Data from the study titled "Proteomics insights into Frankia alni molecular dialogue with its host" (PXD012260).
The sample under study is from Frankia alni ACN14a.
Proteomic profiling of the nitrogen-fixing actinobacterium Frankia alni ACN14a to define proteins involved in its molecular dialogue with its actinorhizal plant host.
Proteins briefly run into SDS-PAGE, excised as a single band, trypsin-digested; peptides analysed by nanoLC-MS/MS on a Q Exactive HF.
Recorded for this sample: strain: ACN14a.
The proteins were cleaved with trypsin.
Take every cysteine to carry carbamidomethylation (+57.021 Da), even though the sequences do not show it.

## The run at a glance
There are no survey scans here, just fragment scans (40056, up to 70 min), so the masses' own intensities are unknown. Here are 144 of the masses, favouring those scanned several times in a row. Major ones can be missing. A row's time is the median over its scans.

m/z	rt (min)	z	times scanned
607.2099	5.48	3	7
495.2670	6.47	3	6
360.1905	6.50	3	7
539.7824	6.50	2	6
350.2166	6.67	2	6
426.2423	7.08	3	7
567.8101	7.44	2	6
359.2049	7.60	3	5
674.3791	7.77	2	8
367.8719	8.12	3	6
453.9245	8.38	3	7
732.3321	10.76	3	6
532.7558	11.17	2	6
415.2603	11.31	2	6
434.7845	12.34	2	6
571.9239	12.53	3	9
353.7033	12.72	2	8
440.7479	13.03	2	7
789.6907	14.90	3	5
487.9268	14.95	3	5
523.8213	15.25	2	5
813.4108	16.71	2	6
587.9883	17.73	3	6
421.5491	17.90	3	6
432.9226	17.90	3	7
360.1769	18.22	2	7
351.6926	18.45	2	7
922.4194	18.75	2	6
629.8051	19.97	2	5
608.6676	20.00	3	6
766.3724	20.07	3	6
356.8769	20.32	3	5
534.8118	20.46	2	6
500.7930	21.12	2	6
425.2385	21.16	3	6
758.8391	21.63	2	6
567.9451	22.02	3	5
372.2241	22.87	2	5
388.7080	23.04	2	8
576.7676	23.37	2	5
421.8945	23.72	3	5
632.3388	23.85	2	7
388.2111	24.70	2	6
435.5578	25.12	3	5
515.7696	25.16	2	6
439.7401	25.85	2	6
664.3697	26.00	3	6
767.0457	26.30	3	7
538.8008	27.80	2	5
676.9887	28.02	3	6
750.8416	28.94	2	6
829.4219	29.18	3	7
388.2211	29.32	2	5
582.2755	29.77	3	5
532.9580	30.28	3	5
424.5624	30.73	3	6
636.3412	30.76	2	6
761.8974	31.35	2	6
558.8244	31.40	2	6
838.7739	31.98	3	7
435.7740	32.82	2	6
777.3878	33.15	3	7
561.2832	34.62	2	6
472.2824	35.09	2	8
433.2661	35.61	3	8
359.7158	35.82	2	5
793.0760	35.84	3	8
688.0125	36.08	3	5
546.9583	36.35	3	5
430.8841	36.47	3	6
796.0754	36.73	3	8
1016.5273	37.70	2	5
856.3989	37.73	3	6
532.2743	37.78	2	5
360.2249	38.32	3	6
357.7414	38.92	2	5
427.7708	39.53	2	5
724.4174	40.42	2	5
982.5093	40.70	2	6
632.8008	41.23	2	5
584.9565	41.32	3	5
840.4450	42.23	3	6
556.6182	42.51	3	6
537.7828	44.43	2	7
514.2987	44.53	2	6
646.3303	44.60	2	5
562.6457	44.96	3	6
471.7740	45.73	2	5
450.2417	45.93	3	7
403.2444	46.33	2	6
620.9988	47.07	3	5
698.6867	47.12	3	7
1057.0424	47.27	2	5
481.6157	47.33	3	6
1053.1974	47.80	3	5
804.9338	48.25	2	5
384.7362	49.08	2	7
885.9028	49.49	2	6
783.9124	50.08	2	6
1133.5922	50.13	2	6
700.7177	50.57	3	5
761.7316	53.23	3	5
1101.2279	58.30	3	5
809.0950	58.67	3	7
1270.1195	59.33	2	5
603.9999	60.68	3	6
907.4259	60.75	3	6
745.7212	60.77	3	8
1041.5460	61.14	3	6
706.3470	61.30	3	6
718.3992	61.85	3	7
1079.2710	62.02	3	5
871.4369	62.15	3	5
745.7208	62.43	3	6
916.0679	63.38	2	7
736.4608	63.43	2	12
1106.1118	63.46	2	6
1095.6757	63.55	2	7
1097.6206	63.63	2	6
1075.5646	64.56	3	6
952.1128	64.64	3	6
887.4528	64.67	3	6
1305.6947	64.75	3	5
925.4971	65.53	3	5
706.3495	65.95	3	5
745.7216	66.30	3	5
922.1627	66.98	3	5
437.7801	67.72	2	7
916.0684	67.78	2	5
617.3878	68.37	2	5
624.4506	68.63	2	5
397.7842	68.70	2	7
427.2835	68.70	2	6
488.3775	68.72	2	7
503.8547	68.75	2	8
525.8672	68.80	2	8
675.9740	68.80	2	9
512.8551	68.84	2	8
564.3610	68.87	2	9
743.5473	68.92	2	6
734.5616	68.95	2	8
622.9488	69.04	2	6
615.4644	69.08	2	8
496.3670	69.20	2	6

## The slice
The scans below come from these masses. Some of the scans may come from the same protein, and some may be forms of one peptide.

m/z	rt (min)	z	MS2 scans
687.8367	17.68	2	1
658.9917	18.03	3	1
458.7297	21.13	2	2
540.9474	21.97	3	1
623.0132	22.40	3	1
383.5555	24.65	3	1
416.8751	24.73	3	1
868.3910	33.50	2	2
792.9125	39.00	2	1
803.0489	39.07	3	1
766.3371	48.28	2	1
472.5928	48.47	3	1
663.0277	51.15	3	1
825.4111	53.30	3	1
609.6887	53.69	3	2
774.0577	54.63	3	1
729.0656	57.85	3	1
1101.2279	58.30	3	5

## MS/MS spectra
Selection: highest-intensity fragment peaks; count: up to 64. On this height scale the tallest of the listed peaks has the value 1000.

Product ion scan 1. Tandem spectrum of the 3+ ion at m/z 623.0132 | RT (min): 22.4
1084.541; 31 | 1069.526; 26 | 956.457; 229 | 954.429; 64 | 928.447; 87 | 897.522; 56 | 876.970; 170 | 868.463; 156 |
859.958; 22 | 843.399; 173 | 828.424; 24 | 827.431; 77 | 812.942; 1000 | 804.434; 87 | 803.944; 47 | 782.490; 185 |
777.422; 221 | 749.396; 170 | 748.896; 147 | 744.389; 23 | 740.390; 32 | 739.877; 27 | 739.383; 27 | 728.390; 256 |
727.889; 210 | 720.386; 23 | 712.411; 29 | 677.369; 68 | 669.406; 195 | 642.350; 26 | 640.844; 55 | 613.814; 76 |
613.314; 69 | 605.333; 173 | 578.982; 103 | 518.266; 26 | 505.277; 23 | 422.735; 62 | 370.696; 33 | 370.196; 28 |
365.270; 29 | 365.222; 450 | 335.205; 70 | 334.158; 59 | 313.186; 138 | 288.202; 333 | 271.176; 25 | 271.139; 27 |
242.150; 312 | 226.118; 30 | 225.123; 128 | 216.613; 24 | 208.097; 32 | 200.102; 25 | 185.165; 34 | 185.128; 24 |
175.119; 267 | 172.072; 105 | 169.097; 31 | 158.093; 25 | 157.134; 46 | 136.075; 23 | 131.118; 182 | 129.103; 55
Fragment ions:
mz,ion
129.103,y1-H2O
169.097,int(PA)
200.102,int(QA)
225.123,b2-NH3
242.150,b2
313.186,b3
335.205,y6^2
669.406,y6
677.369,y12^2
727.889,y13^2
728.390,y13^2 M+1
777.422,y14^2
782.490,y7
803.944,y15-H2O^2
804.434,y15-NH3^2
812.942,y15^2
868.463,y16-NH3^2
876.970,y16^2
897.522,y8
1084.541,b10
Suggested sequence: IQAVTANRDDIPARPTK via the M+1 peak, probability 99%
From: Fe-S oxidoreductase (FRAAL1921, Q0RPG2)

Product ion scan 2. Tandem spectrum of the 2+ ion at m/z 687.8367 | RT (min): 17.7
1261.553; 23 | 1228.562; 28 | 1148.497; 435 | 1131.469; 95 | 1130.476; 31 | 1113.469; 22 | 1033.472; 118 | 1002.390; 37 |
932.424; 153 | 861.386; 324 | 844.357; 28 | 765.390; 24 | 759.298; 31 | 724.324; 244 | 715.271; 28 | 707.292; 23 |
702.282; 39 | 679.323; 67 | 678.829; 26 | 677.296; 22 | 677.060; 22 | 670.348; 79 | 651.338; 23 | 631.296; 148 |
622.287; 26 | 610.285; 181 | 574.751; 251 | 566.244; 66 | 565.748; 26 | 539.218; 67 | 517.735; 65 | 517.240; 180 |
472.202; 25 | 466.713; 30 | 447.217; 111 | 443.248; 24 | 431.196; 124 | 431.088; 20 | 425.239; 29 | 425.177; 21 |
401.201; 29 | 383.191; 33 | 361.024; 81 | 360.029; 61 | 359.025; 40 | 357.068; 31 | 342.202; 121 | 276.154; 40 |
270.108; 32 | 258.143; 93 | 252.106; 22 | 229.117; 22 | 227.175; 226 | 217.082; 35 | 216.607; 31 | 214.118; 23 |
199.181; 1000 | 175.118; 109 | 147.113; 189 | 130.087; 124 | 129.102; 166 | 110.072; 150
Fragment ions:
mz,ion
110.072,imm(H)
129.102,y1-H2O
130.087,y1-NH3
147.113,y1
199.181,a2
217.082,int(DT)
227.175,b2
229.117,int(ID)
258.143,y2-H2O
276.154,y2
342.202,b3
401.201,int(IDTA)
425.177,int(DTAH)
425.239,b4-H2O
431.196,y7^2
443.248,b4
447.217,y4
466.713,y8^2
517.240,y9^2
565.748,y10-H2O^2
566.244,y10-NH3^2
574.751,y10^2
610.285,y5
622.287,y11-H2O^2
631.296,y11^2
651.338,b6
678.829,prec-H2O^2
679.323,prec-NH3^2
707.292,y6-NH3
724.324,y6
765.390,b7
844.357,y7-NH3
861.386,y7
932.424,y8
1033.472,y9
1130.476,y10-H2O
1131.469,y10-NH3
1148.497,y10
1228.562,b11
Suggested sequence: LIDTAHNYGNEK, probability 99%
From: 2,5-diketo-D-gluconate reductase A (dkgA, Q0RPK6)

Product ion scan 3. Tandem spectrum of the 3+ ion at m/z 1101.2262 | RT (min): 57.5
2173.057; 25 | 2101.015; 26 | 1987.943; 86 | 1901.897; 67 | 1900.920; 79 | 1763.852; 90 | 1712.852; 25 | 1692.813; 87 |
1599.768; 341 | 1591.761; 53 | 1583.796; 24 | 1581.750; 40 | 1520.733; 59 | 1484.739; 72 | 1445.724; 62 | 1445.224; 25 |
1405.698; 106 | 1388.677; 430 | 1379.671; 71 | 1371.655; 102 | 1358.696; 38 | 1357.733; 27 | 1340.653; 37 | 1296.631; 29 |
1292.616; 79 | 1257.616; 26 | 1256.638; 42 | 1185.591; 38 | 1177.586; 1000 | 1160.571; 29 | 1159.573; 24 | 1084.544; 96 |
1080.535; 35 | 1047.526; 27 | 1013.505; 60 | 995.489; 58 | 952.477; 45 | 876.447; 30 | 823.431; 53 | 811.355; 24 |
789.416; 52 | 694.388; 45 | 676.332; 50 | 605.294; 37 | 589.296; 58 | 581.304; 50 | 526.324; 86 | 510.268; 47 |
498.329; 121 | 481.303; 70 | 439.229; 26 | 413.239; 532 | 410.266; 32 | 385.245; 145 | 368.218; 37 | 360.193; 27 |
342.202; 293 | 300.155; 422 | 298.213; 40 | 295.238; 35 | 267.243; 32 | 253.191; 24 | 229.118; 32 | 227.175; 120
Fragment ions:
mz,ion
227.175,b2
229.118,int(LD)
298.213,int(LAL)
300.155,int(LDA)
342.202,b3
385.245,a4
413.239,b4
439.229,y3
498.329,a5
510.268,y4
526.324,b5
581.304,y5
589.296,y11^2
605.294,int(PSGSYL)
694.388,y6
823.431,y7
952.477,y8
1080.535,y10
1159.573,y11-H2O
1160.571,y11-NH3
1177.586,y11
1292.616,y12
1296.631,y25^2
1379.671,y27-H2O^2
1388.677,y27^2
1405.698,y13
1445.224,y28^2
1445.724,y28^2 M+1
1520.733,y14
1591.761,y15
1692.813,y16
1763.852,y17
1900.920,y18
1987.943,y19
2101.015,y20
Suggested sequence: LLDALPSGSYLALSHATADLDPGAEELAATYR, probability 99%
From: Methyltransferase (FRAAL3172, Q0RKY9)

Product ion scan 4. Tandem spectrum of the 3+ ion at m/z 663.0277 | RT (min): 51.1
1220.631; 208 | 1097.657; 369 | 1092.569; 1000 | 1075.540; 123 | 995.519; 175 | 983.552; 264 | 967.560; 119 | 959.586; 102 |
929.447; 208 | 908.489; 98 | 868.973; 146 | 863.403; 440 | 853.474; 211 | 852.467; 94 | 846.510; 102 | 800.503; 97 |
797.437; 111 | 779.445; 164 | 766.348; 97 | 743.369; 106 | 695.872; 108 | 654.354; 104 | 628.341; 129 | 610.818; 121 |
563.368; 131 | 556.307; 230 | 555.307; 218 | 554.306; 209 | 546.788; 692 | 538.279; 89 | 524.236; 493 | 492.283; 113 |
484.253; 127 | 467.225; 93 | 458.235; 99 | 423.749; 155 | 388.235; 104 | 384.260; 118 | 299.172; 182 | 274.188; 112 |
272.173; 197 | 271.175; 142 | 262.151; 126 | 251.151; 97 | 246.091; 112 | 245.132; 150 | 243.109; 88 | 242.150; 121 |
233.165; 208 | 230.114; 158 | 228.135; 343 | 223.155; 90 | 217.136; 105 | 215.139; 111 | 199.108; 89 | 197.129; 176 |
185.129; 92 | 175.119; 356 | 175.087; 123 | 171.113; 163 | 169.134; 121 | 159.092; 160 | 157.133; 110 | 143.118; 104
Fragment ions:
mz,ion
175.119,y1
228.135,int(GLG)
242.150,int(LGA)
299.172,int(GLGA)
467.225,b5-NH3
484.253,b5
538.279,y9-NH3^2
546.788,y9^2
563.368,y4
610.818,y11^2
654.354,b7
695.872,y13^2
779.445,y6
908.489,y7
995.519,y8
1075.540,y9-NH3
1092.569,y9
1220.631,y11
Suggested sequence: GAQNLLGLGAPSETDFIKR, probability 99%
From: Signal peptidase I (FRAAL5788, Q0RDP6)

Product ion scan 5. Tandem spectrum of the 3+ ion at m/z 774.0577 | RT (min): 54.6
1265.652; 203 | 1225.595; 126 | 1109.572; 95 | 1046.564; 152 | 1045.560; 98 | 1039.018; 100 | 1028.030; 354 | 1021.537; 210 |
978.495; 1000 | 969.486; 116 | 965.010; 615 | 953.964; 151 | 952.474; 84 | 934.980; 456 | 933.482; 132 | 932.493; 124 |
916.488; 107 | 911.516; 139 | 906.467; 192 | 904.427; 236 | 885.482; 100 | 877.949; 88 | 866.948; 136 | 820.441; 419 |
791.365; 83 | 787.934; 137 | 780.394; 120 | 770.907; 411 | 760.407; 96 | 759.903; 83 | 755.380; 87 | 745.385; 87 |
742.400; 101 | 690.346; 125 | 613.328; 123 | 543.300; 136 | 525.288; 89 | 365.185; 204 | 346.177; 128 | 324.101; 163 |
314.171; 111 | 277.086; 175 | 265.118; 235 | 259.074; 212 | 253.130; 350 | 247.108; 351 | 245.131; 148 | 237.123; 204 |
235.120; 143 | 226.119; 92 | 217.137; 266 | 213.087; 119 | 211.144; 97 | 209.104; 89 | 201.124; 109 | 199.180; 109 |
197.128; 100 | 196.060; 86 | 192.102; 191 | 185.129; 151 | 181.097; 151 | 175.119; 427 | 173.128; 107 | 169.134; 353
Fragment ions:
mz,ion
173.128,int(TV-CO)
175.119,y1
185.129,int(LA)
201.124,int(TV)
213.087,int(PD)
237.123,a2
247.108,b2-H2O
265.118,b2
314.171,int(AEI)
346.177,b3-H2O
365.185,y6^2
525.288,y4-H2O
543.300,y4
742.400,y14^2
770.907,y15^2
820.441,y16^2
877.949,y17^2
906.467,y18^2
934.980,y19^2
969.486,y20-H2O^2
978.495,y20^2
1028.030,y21^2
Suggested sequence: YTVSGGDVGGTVAEILAADRPDR via the M+1 peak, probability 85%; or YTVSGGDVGGTVAELLAADRPDR via the M+1 peak, probability 10%
From: Epoxide hydratase (FRAAL5461, Q0REL4)

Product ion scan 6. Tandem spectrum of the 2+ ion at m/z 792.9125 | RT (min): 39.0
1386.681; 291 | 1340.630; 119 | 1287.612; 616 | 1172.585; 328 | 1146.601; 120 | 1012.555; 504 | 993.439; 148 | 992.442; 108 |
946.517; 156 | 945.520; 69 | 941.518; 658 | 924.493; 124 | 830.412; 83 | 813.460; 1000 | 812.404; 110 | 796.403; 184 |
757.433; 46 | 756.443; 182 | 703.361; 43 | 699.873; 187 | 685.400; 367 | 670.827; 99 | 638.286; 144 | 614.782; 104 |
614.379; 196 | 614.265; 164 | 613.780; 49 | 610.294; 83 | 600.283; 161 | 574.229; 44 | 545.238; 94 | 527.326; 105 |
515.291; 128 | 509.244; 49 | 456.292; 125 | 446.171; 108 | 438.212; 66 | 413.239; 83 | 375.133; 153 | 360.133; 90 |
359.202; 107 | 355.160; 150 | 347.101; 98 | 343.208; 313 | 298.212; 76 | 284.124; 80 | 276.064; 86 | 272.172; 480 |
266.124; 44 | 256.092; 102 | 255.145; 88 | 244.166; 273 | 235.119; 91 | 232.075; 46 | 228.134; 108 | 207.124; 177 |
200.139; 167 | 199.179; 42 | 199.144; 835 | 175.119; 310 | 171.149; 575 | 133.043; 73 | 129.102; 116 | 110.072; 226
Fragment ions:
mz,ion
133.043,imm(C(cam))
171.149,a2
175.119,y1
199.144,b2
232.075,int(CA)
255.145,y2-NH3
272.172,y2
276.064,int(DC)
298.212,b3
343.208,y3
347.101,int(DCA)
360.133,int(CAQ)
375.133,int(VDC)
413.239,b4
446.171,int(VDCA)
456.292,y4
527.326,y5
685.400,y7
756.443,y8
813.460,y9
924.493,y10-NH3
941.518,y10
1012.555,y11
1172.585,y12
1287.612,y13
1386.681,y14
Suggested sequence: VVVDCAQGAASALAPR, probability 99%
From: Phosphoglucosamine mutase (glmM, Q0RRN7)

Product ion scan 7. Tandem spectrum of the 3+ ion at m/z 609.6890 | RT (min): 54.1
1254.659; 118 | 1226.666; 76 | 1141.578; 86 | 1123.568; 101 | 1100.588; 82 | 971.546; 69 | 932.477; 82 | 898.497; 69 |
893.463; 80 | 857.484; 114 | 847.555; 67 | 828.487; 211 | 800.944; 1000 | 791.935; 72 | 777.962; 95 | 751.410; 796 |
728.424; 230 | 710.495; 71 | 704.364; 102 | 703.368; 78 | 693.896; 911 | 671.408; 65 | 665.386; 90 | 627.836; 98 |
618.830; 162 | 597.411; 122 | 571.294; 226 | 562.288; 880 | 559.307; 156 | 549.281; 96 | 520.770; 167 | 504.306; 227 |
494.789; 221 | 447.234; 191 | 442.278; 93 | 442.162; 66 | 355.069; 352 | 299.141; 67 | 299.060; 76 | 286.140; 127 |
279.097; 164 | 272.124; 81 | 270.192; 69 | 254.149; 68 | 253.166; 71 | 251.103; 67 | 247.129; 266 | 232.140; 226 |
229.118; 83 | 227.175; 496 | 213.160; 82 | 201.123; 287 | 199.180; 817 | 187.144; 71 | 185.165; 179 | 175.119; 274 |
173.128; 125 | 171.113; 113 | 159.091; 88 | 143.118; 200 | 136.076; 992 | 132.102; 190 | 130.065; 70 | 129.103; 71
Fragment ions:
mz,ion
175.119,y1
199.180,a2
227.175,b2
272.124,int(VDG)
286.140,int(DGL)
442.278,y4
494.789,y9^2
559.307,y10^2
665.386,y12^2
693.896,y13^2
751.410,y14^2
791.935,y15-H2O^2
800.944,y15^2
857.484,y16^2
971.546,y9-NH3
1100.588,y10-NH3
Suggested sequence: LLVDGLVESGFVRPVAR, probability 99%
From: Cytokinin riboside 5'-monophosphate phosphoribohydrolase (FRAAL6099, Q0RCV1)
Likely interfering peptide: LRPHPYEFTLYYDI/3 at m/z 609.64, with y1 132.102, y2 247.129, b2 270.192, b4 504.306, b7 893.463, b9 1141.578, b10 1254.659

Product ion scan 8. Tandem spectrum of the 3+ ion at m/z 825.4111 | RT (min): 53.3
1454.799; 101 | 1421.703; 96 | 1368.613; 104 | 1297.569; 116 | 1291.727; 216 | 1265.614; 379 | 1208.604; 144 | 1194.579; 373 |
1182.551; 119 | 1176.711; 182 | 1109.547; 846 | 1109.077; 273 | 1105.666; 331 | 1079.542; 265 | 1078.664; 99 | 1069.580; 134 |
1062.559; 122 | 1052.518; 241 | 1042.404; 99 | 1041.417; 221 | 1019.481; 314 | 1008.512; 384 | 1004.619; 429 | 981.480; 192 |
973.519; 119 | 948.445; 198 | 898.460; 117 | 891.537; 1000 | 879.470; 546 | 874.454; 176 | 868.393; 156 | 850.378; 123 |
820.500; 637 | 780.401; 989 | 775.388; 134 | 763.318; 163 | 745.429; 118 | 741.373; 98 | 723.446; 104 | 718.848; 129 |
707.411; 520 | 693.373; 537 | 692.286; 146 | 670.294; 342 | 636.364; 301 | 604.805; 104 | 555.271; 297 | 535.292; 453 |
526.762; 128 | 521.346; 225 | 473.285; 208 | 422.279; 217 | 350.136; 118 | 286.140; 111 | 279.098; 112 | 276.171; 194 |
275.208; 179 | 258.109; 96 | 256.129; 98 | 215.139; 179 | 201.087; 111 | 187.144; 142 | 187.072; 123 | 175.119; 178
Fragment ions:
mz,ion
175.119,y1
187.072,int(AD)
187.144,int(TL-CO)
201.087,int(AE)
215.139,int(TL)
258.109,int(ADA)
286.140,int(VAD)
473.285,y5
526.762,b9^2
555.271,b4
604.805,b11^2
670.294,b5
693.373,y7
780.401,y8
850.378,b7-H2O
868.393,b7
879.470,y9
981.480,b8
1008.512,y10
1052.518,b9
1079.542,y11
1109.547,b10
1194.579,y12
1208.604,b11
1265.614,y13
1421.703,y15
Suggested sequence: WRPDDPTLAGVADAEVSGYGGLAR via the M+1 peak, probability 99%
From: Methyltransferase (FRAAL3172, Q0RKY9)

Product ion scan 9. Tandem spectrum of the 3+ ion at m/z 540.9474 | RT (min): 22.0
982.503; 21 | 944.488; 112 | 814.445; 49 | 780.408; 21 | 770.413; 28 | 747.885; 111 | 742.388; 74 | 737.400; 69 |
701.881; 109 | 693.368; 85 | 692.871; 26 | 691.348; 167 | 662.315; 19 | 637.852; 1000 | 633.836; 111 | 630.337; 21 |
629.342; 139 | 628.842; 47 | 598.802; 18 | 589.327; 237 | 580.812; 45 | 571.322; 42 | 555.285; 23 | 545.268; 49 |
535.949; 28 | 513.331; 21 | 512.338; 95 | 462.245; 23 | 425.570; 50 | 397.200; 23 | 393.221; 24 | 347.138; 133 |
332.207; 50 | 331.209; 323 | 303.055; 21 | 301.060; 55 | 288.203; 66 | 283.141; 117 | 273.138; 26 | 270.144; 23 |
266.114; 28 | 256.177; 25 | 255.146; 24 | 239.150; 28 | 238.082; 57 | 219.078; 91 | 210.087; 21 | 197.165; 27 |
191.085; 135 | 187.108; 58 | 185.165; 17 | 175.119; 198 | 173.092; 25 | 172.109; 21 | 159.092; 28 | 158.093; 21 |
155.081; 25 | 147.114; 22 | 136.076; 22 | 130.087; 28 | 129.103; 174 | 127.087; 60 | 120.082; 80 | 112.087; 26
Fragment ions:
mz,ion
112.087,imm(R-NH3)
155.081,b2-CH4SO
158.093,y1-NH3
175.119,y1
191.085,a2
219.078,b2
283.141,b3-CH4SO
331.209,y3
347.138,b3
425.570,y13^3
580.812,y12-NH3^2
589.327,y12^2
628.842,y13-H2O^2
629.342,y13-NH3^2
637.852,y13^2
692.871,y14-H2O^2
693.368,y14-NH3^2
701.881,y14^2
737.400,y15^2
770.413,y8
Suggested sequence: M[Oxidation]AQPPGPRPVGADVGR, probability 90%
From: Phosphoglucosamine mutase (glmM, Q0RRN7)

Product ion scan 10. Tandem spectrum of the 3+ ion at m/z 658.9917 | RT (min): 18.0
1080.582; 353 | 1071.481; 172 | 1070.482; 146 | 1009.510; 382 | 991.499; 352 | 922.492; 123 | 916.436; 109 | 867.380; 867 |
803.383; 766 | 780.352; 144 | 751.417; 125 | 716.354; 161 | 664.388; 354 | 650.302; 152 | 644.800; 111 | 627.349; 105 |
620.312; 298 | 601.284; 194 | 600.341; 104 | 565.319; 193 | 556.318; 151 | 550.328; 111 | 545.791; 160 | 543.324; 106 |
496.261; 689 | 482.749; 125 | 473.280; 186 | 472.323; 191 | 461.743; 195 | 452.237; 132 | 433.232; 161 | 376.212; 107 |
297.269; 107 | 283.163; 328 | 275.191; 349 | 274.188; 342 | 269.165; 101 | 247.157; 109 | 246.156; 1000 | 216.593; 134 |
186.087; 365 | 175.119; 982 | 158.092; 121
Fragment ions:
mz,ion
158.092,y1-NH3
175.119,y1
246.156,y2
283.163,b5^2
376.212,b7^2
433.232,b9^2
452.237,b4
461.743,b10^2
473.280,y5
496.261,b11-H2O^2
545.791,b12-H2O^2
556.318,y6-CH4SO
565.319,b5
620.312,y6
664.388,b6
751.417,b7
780.352,y7
803.383,y8-CH4SO
867.380,y8
922.492,b10
991.499,b11-H2O
1009.510,b11
Suggested sequence: RGHTLVSGGGSVSCM[Oxidation]GAVAR, probability 99%
From: Cytokinin riboside 5'-monophosphate phosphoribohydrolase (FRAAL6099, Q0RCV1)

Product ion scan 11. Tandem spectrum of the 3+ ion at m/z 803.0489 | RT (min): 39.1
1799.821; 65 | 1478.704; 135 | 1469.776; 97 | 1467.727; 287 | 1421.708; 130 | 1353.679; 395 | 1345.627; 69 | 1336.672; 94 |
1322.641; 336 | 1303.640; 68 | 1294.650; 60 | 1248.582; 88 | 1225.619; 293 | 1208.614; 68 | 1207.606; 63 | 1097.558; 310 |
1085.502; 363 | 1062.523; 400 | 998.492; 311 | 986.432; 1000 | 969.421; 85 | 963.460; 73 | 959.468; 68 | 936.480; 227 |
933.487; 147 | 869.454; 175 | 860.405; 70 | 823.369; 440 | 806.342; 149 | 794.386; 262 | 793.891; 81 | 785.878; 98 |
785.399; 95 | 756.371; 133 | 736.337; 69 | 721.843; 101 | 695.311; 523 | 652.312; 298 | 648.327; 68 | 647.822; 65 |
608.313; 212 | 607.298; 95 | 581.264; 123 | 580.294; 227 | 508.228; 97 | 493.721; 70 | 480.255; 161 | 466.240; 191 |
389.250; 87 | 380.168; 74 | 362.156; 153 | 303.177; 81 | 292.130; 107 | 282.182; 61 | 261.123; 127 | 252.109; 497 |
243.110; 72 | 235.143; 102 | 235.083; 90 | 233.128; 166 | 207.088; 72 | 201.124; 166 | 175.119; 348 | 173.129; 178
Fragment ions:
mz,ion
173.129,a2
175.119,y1
201.124,b2
233.128,int(PY-CO)
243.110,int(QN)
261.123,int(PY)
282.182,b3-H2O
292.130,int(YQ)
303.177,y2
466.240,y3
493.721,y7^2
580.294,b11^2
581.264,y4
608.313,b6
695.311,y5
806.342,y6-NH3
823.369,y6
933.487,b9
986.432,y7
1062.523,b10
1085.502,y8
1294.650,a12
1322.641,b12
1345.627,y10
1421.708,b13
1799.821,y14
Suggested sequence: VTVNGHPLDEPYVYQNDYQR, probability 99%
From: Signal peptidase I (FRAAL5788, Q0RDP6)
Likely interfering peptide: HNQQVELFEAAYR/2 at m/z 802.89, with b2 252.109, b3 380.168, y4 480.255, b4 508.228, b5 607.298, b6 736.337, y6 756.371, y7 869.454, y8 998.492, y9 1097.558, y10 1225.619, y11 1353.679, y12 1467.727

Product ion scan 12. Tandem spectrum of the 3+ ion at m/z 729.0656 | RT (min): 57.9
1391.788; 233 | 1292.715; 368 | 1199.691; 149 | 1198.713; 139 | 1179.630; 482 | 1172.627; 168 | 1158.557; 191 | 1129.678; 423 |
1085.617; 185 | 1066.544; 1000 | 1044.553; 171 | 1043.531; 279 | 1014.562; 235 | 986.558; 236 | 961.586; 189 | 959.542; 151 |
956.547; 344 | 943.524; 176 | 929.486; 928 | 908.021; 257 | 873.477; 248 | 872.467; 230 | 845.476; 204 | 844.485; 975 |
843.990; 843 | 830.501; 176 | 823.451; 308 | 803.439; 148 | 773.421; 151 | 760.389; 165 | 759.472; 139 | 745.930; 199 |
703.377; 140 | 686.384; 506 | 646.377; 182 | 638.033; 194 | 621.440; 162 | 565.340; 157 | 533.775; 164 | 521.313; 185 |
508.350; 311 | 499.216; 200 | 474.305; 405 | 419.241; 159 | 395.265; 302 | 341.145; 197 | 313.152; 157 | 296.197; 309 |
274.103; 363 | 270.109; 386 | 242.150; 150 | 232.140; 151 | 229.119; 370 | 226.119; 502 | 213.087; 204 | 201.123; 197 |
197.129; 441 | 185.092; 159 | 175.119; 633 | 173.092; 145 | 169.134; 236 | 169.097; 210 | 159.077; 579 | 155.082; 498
Fragment ions:
mz,ion
155.082,int(PG)
159.077,b2
169.097,int(AP)
169.134,int(PV-CO)
175.119,y1
185.092,int(DP-CO)
197.129,int(PV)
213.087,int(DP)
226.119,int(PGA)
270.109,int(DPG)
274.103,b3
296.197,int(PVV)
341.145,int(ADPG)
395.265,int(PVVV)
474.305,y4
499.216,b6
508.350,int(PVVVL)
521.313,int(PGAPVV)
533.775,y9^2
638.033,y18^3
686.384,y6
745.930,y13^2
843.990,y15^2
844.485,y15^2 M+1
872.467,y7
873.477,y7 M+1
908.021,y17^2
929.486,y8
956.547,y18^2
1066.544,y9
1179.630,y10
1292.715,y11
1391.788,y12
Suggested sequence: SADPGAPVVVLLHGWPDSVLR, probability 99%
From: Epoxide hydratase (FRAAL5461, Q0REL4)

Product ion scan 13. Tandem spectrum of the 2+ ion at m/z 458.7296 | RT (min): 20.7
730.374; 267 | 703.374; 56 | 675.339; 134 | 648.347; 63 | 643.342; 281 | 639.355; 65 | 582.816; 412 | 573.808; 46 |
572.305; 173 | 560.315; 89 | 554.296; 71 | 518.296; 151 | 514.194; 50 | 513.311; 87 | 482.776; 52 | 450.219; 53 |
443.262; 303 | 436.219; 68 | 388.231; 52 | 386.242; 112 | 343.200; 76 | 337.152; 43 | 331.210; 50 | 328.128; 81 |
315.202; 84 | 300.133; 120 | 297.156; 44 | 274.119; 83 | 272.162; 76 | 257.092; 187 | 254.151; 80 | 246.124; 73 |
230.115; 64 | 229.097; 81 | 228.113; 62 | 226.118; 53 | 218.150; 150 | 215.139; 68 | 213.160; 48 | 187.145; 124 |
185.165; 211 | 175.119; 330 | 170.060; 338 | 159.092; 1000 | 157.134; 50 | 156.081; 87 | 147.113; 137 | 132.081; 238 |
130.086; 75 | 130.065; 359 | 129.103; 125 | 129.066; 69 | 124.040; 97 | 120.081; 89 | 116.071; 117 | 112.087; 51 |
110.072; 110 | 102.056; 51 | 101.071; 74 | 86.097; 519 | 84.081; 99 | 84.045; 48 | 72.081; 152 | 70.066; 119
Fragment ions:
mz,ion
70.066,imm(P)
84.045,imm(E-H2O)
84.081,imm(K-NH3)
102.056,imm(E)
129.103,y1-H2O
130.086,y1-NH3
147.113,y1
159.092,imm(W)
218.150,y2
226.118,int(GPA)
246.124,a2
272.162,y3-NH3
274.119,b2
297.156,int(GPAA)
386.242,y4
443.262,y5
450.219,prec-NH3^2
554.296,y6-H2O
572.305,y6
643.342,y7
730.374,y8
Suggested sequence: WSAEGPAAK, probability 99%
From: NADH dehydrogenase I chain L, membrane subunit (nuoL, Q0RRV7)

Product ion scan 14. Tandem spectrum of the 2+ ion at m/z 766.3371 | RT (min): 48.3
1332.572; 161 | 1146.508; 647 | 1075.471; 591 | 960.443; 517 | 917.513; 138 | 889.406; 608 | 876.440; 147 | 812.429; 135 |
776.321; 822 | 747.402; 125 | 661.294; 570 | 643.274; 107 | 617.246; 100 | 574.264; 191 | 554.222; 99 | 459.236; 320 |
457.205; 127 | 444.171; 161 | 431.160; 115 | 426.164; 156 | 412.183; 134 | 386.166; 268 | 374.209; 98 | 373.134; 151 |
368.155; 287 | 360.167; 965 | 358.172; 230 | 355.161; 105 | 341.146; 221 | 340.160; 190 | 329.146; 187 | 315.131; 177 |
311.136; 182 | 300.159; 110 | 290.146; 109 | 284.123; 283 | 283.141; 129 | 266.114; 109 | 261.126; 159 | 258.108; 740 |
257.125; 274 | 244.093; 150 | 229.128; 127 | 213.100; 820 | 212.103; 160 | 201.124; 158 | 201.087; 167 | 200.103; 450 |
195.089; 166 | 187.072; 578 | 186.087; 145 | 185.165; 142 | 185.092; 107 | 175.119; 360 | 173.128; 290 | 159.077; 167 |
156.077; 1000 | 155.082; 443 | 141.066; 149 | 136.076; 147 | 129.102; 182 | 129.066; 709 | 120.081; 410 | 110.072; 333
Fragment ions:
mz,ion
110.072,imm(H)
120.081,imm(F)
129.066,b2
156.077,y1
159.077,int(GE-CO)
187.072,int(GE)
195.089,y2-H2O
200.103,b3
201.087,int(EA)
213.100,y2
229.128,a4
257.125,b4
258.108,int(AGE)
300.159,int(DAL)
329.146,int(AAGE)
358.172,a5
360.167,y3
368.155,b5-H2O
373.134,int(GEAD)
386.166,b5
457.205,b6
459.236,y4
554.222,b7-H2O
574.264,y5
643.274,b8
661.294,y6
776.321,y7
889.406,y8
960.443,y9
1075.471,y10
1146.508,y11
1332.572,y13
Suggested sequence: GAAGEADALDSDVFGH, probability 99%
From: 2,5-diketo-D-gluconate reductase A (dkgA, Q0RPK6)

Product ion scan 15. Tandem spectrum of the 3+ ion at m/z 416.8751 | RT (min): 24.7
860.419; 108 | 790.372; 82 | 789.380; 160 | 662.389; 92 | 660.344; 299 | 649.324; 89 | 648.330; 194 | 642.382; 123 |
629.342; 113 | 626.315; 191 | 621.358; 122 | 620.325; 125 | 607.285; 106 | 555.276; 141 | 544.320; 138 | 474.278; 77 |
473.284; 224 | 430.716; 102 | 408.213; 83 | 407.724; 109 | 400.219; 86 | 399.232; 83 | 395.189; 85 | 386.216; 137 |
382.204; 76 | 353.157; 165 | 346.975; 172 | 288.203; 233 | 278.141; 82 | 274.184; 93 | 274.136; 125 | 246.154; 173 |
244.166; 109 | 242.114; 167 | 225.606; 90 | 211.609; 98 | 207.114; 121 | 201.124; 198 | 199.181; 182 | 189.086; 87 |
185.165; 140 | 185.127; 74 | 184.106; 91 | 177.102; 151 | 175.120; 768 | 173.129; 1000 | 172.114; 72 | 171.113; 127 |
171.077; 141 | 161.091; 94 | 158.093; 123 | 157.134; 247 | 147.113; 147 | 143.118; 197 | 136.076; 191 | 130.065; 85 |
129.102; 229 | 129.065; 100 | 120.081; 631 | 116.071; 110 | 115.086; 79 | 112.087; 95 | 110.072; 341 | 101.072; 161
Fragment ions:
mz,ion
110.072,imm(H)
112.087,imm(R-NH3)
136.076,imm(Y)
158.093,y1-NH3
173.129,a2
175.120,y1
201.124,b2
278.141,y4^2
395.189,y6^2
430.716,y7^2
555.276,y4
626.315,y5
789.380,y6
860.419,y7
Suggested sequence: TVSTAYAHGWR, probability 99%
From: Fe-S oxidoreductase (FRAAL1921, Q0RPG2)

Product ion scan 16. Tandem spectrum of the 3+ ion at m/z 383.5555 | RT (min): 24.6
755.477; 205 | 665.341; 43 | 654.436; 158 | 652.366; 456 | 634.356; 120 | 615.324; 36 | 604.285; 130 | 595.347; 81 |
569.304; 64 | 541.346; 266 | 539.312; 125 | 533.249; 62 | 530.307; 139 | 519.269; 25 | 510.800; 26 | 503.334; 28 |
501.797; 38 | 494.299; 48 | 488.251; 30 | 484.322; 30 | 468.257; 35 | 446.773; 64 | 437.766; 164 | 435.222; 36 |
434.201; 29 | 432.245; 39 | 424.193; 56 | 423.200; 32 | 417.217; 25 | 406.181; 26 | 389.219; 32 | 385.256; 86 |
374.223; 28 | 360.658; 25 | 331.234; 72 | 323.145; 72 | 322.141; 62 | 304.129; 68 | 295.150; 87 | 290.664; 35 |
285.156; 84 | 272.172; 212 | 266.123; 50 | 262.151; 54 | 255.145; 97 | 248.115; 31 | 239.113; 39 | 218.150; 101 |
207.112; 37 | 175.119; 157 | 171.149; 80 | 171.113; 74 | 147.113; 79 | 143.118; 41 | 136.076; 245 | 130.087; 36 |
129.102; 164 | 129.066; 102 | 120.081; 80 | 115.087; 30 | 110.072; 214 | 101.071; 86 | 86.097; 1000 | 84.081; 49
Fragment ions:
mz,ion
86.097,imm(L/I)
101.071,a2
110.072,imm(H)
129.066,b2
143.118,int(IG-CO)
171.113,int(IG)
175.119,y1
239.113,b4-H2O
255.145,y2-NH3
266.123,int(GAH)
272.172,y2
323.145,int(GGAH)
385.256,y3
437.766,y8-H2O^2
446.773,y8^2
484.322,y4
501.797,y10-H2O^2
510.800,y10^2
530.307,y11-H2O^2
539.312,y11^2
541.346,y5
654.436,y6
665.341,b8
755.477,y7
Suggested sequence: AGGAHTIGVIPR, probability 99%
From: Cytokinin riboside 5'-monophosphate phosphoribohydrolase (FRAAL6099, Q0RCV1)

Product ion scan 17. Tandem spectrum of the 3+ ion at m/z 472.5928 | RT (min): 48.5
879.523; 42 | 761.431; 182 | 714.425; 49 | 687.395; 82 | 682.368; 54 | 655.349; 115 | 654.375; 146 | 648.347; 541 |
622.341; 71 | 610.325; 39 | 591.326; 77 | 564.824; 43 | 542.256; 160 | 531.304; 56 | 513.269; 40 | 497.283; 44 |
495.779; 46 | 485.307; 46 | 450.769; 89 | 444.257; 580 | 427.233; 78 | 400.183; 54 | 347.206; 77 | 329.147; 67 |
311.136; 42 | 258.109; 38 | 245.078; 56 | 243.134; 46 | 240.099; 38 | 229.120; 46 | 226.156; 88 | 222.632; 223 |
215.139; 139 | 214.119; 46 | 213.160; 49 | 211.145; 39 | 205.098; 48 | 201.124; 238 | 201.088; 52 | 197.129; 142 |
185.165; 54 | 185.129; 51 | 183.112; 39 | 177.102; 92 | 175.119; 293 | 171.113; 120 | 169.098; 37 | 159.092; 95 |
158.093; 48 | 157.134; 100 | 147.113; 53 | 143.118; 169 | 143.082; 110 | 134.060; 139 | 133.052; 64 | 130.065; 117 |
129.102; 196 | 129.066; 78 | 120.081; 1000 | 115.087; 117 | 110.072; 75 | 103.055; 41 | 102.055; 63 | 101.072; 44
Fragment ions:
mz,ion
101.072,imm(Q)
102.055,imm(E)
115.087,a2
120.081,imm(F)
143.082,b2
143.118,int(IG-CO)
157.134,int(AL-CO)
158.093,y1-NH3
171.113,int(IG)
175.119,y1
177.102,int(GF-CO)
185.129,int(AL)
201.088,int(AE)
205.098,int(GF)
214.119,b3
222.632,y4^2
240.099,int(EQ-H2O)
258.109,int(EQ)
311.136,int(AEQ-H2O)
329.147,int(AEQ)
347.206,y3
400.183,int(AAEQ)
427.233,y4-NH3
444.257,y4
542.256,b6
591.326,y5
648.347,y6
761.431,y7
Suggested sequence: AAAEQALIGFPTAR, probability 99%
From: Methyltransferase (FRAAL3172, Q0RKY9)

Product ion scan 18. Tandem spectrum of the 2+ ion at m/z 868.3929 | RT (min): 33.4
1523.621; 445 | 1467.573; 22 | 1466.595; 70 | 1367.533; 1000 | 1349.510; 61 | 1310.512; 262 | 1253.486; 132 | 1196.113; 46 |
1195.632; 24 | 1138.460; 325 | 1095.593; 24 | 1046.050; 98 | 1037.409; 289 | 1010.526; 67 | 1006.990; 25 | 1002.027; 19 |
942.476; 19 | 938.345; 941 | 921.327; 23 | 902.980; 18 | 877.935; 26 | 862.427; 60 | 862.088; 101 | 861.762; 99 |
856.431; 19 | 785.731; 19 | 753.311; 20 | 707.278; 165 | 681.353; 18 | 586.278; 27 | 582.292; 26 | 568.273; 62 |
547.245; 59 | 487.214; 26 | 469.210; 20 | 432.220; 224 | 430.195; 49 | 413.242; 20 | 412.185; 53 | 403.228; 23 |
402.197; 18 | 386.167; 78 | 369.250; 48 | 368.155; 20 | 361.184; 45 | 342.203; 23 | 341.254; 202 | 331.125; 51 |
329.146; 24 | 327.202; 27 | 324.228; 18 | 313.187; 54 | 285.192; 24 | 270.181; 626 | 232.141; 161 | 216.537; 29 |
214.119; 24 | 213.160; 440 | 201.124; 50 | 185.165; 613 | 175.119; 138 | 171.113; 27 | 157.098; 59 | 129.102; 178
Fragment ions:
mz,ion
129.102,int(GV-CO)
157.098,int(GV)
171.113,int(IG)
175.119,y1
185.165,a2
201.124,int(TV)
213.160,b2
214.119,int(GVG)
232.141,y2
270.181,b3
327.202,int(IGVG)
329.146,int(VGGD)
331.125,int(GGDT)
341.254,a4
361.184,y3
369.250,b4
432.220,y4
547.245,y5
681.353,b8-H2O
707.278,y6
753.311,y15-H2O^2
921.327,y8-NH3
938.345,y8
1037.409,y9
1138.460,y10
1253.486,y11
1310.512,y12
1349.510,y13-H2O
1367.533,y13
1466.595,y14
1523.621,y15
Suggested sequence: VIGVGGDTVACCDAEGR, probability 99%
From: Signal peptidase I (FRAAL5788, Q0RDP6)

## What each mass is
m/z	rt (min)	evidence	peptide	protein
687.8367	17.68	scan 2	LIDTAHNYGNEK	dkgA
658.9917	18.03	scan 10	RGHTLVSGGGSVSCM[Oxidation]GAVAR	Cytokinin riboside 5'-monophosphate phosphoribohydrolase (Q0RCV1)
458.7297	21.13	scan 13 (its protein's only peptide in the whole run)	WSAEGPAAK	nuoL (rests on one peptide)
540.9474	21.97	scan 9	M[Oxidation]AQPPGPRPVGADVGR	glmM
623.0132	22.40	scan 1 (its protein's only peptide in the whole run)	IQAVTANRDDIPARPTK via the M+1 peak	Fe-S oxidoreductase (Q0RPG2) (rests on one peptide)
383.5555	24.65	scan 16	AGGAHTIGVIPR	Cytokinin riboside 5'-monophosphate phosphoribohydrolase (Q0RCV1)
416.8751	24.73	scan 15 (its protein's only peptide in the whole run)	TVSTAYAHGWR	Fe-S oxidoreductase (Q0RPG2) (rests on one peptide)
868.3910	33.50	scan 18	VIGVGGDTVACCDAEGR	Signal peptidase I (Q0RDP6)
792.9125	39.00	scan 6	VVVDCAQGAASALAPR	glmM
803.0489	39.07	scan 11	VTVNGHPLDEPYVYQNDYQR	Signal peptidase I (Q0RDP6)
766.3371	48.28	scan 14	GAAGEADALDSDVFGH	dkgA
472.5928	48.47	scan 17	AAAEQALIGFPTAR	Methyltransferase (Q0RKY9)
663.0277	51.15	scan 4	GAQNLLGLGAPSETDFIKR	Signal peptidase I (Q0RDP6)
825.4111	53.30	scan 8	WRPDDPTLAGVADAEVSGYGGLAR via the M+1 peak	Methyltransferase (Q0RKY9)
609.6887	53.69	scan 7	LLVDGLVESGFVRPVAR	Cytokinin riboside 5'-monophosphate phosphoribohydrolase (Q0RCV1)
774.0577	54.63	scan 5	YTVSGGDVGGTVAEILAADRPDR via the M+1 peak	Epoxide hydratase (Q0REL4)
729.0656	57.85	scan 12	SADPGAPVVVLLHGWPDSVLR	Epoxide hydratase (Q0REL4)
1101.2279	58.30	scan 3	LLDALPSGSYLALSHATADLDPGAEELAATYR	Methyltransferase (Q0RKY9)

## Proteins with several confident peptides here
- Scans 1 and 15: 2 peptides of Fe-S oxidoreductase (FRAAL1921, Q0RPG2). These scans cover residues 252-268 and 428-438 of its 722 residues.
- Scans 2 and 14: 2 peptides of 2,5-diketo-D-gluconate reductase A (dkgA, Q0RPK6). These scans cover residues 46-57 and 266-281 of its 281 residues.
- Scans 3, 8 and 17: 3 peptides of Methyltransferase (FRAAL3172, Q0RKY9). These scans cover residues 50-63, 193-224 and 258-281 of its 283 residues.
- Scans 4, 11 and 18: 3 peptides of Signal peptidase I (FRAAL5788, Q0RDP6). These scans cover residues 223-278 of its 414 residues.
- Scans 5 and 12: 2 peptides of Epoxide hydratase (FRAAL5461, Q0REL4). These scans cover residues 74-94 and 147-169 of its 346 residues.
- Scans 6 and 9: 2 peptides of Phosphoglucosamine mutase (glmM, Q0RRN7). These scans cover residues 139-154 and 182-197 of its 455 residues.
- Scans 7, 10 and 16: 3 peptides of Cytokinin riboside 5'-monophosphate phosphoribohydrolase (FRAAL6099, Q0RCV1). These scans cover residues 31-50, 54-65 and 143-159 of its 211 residues.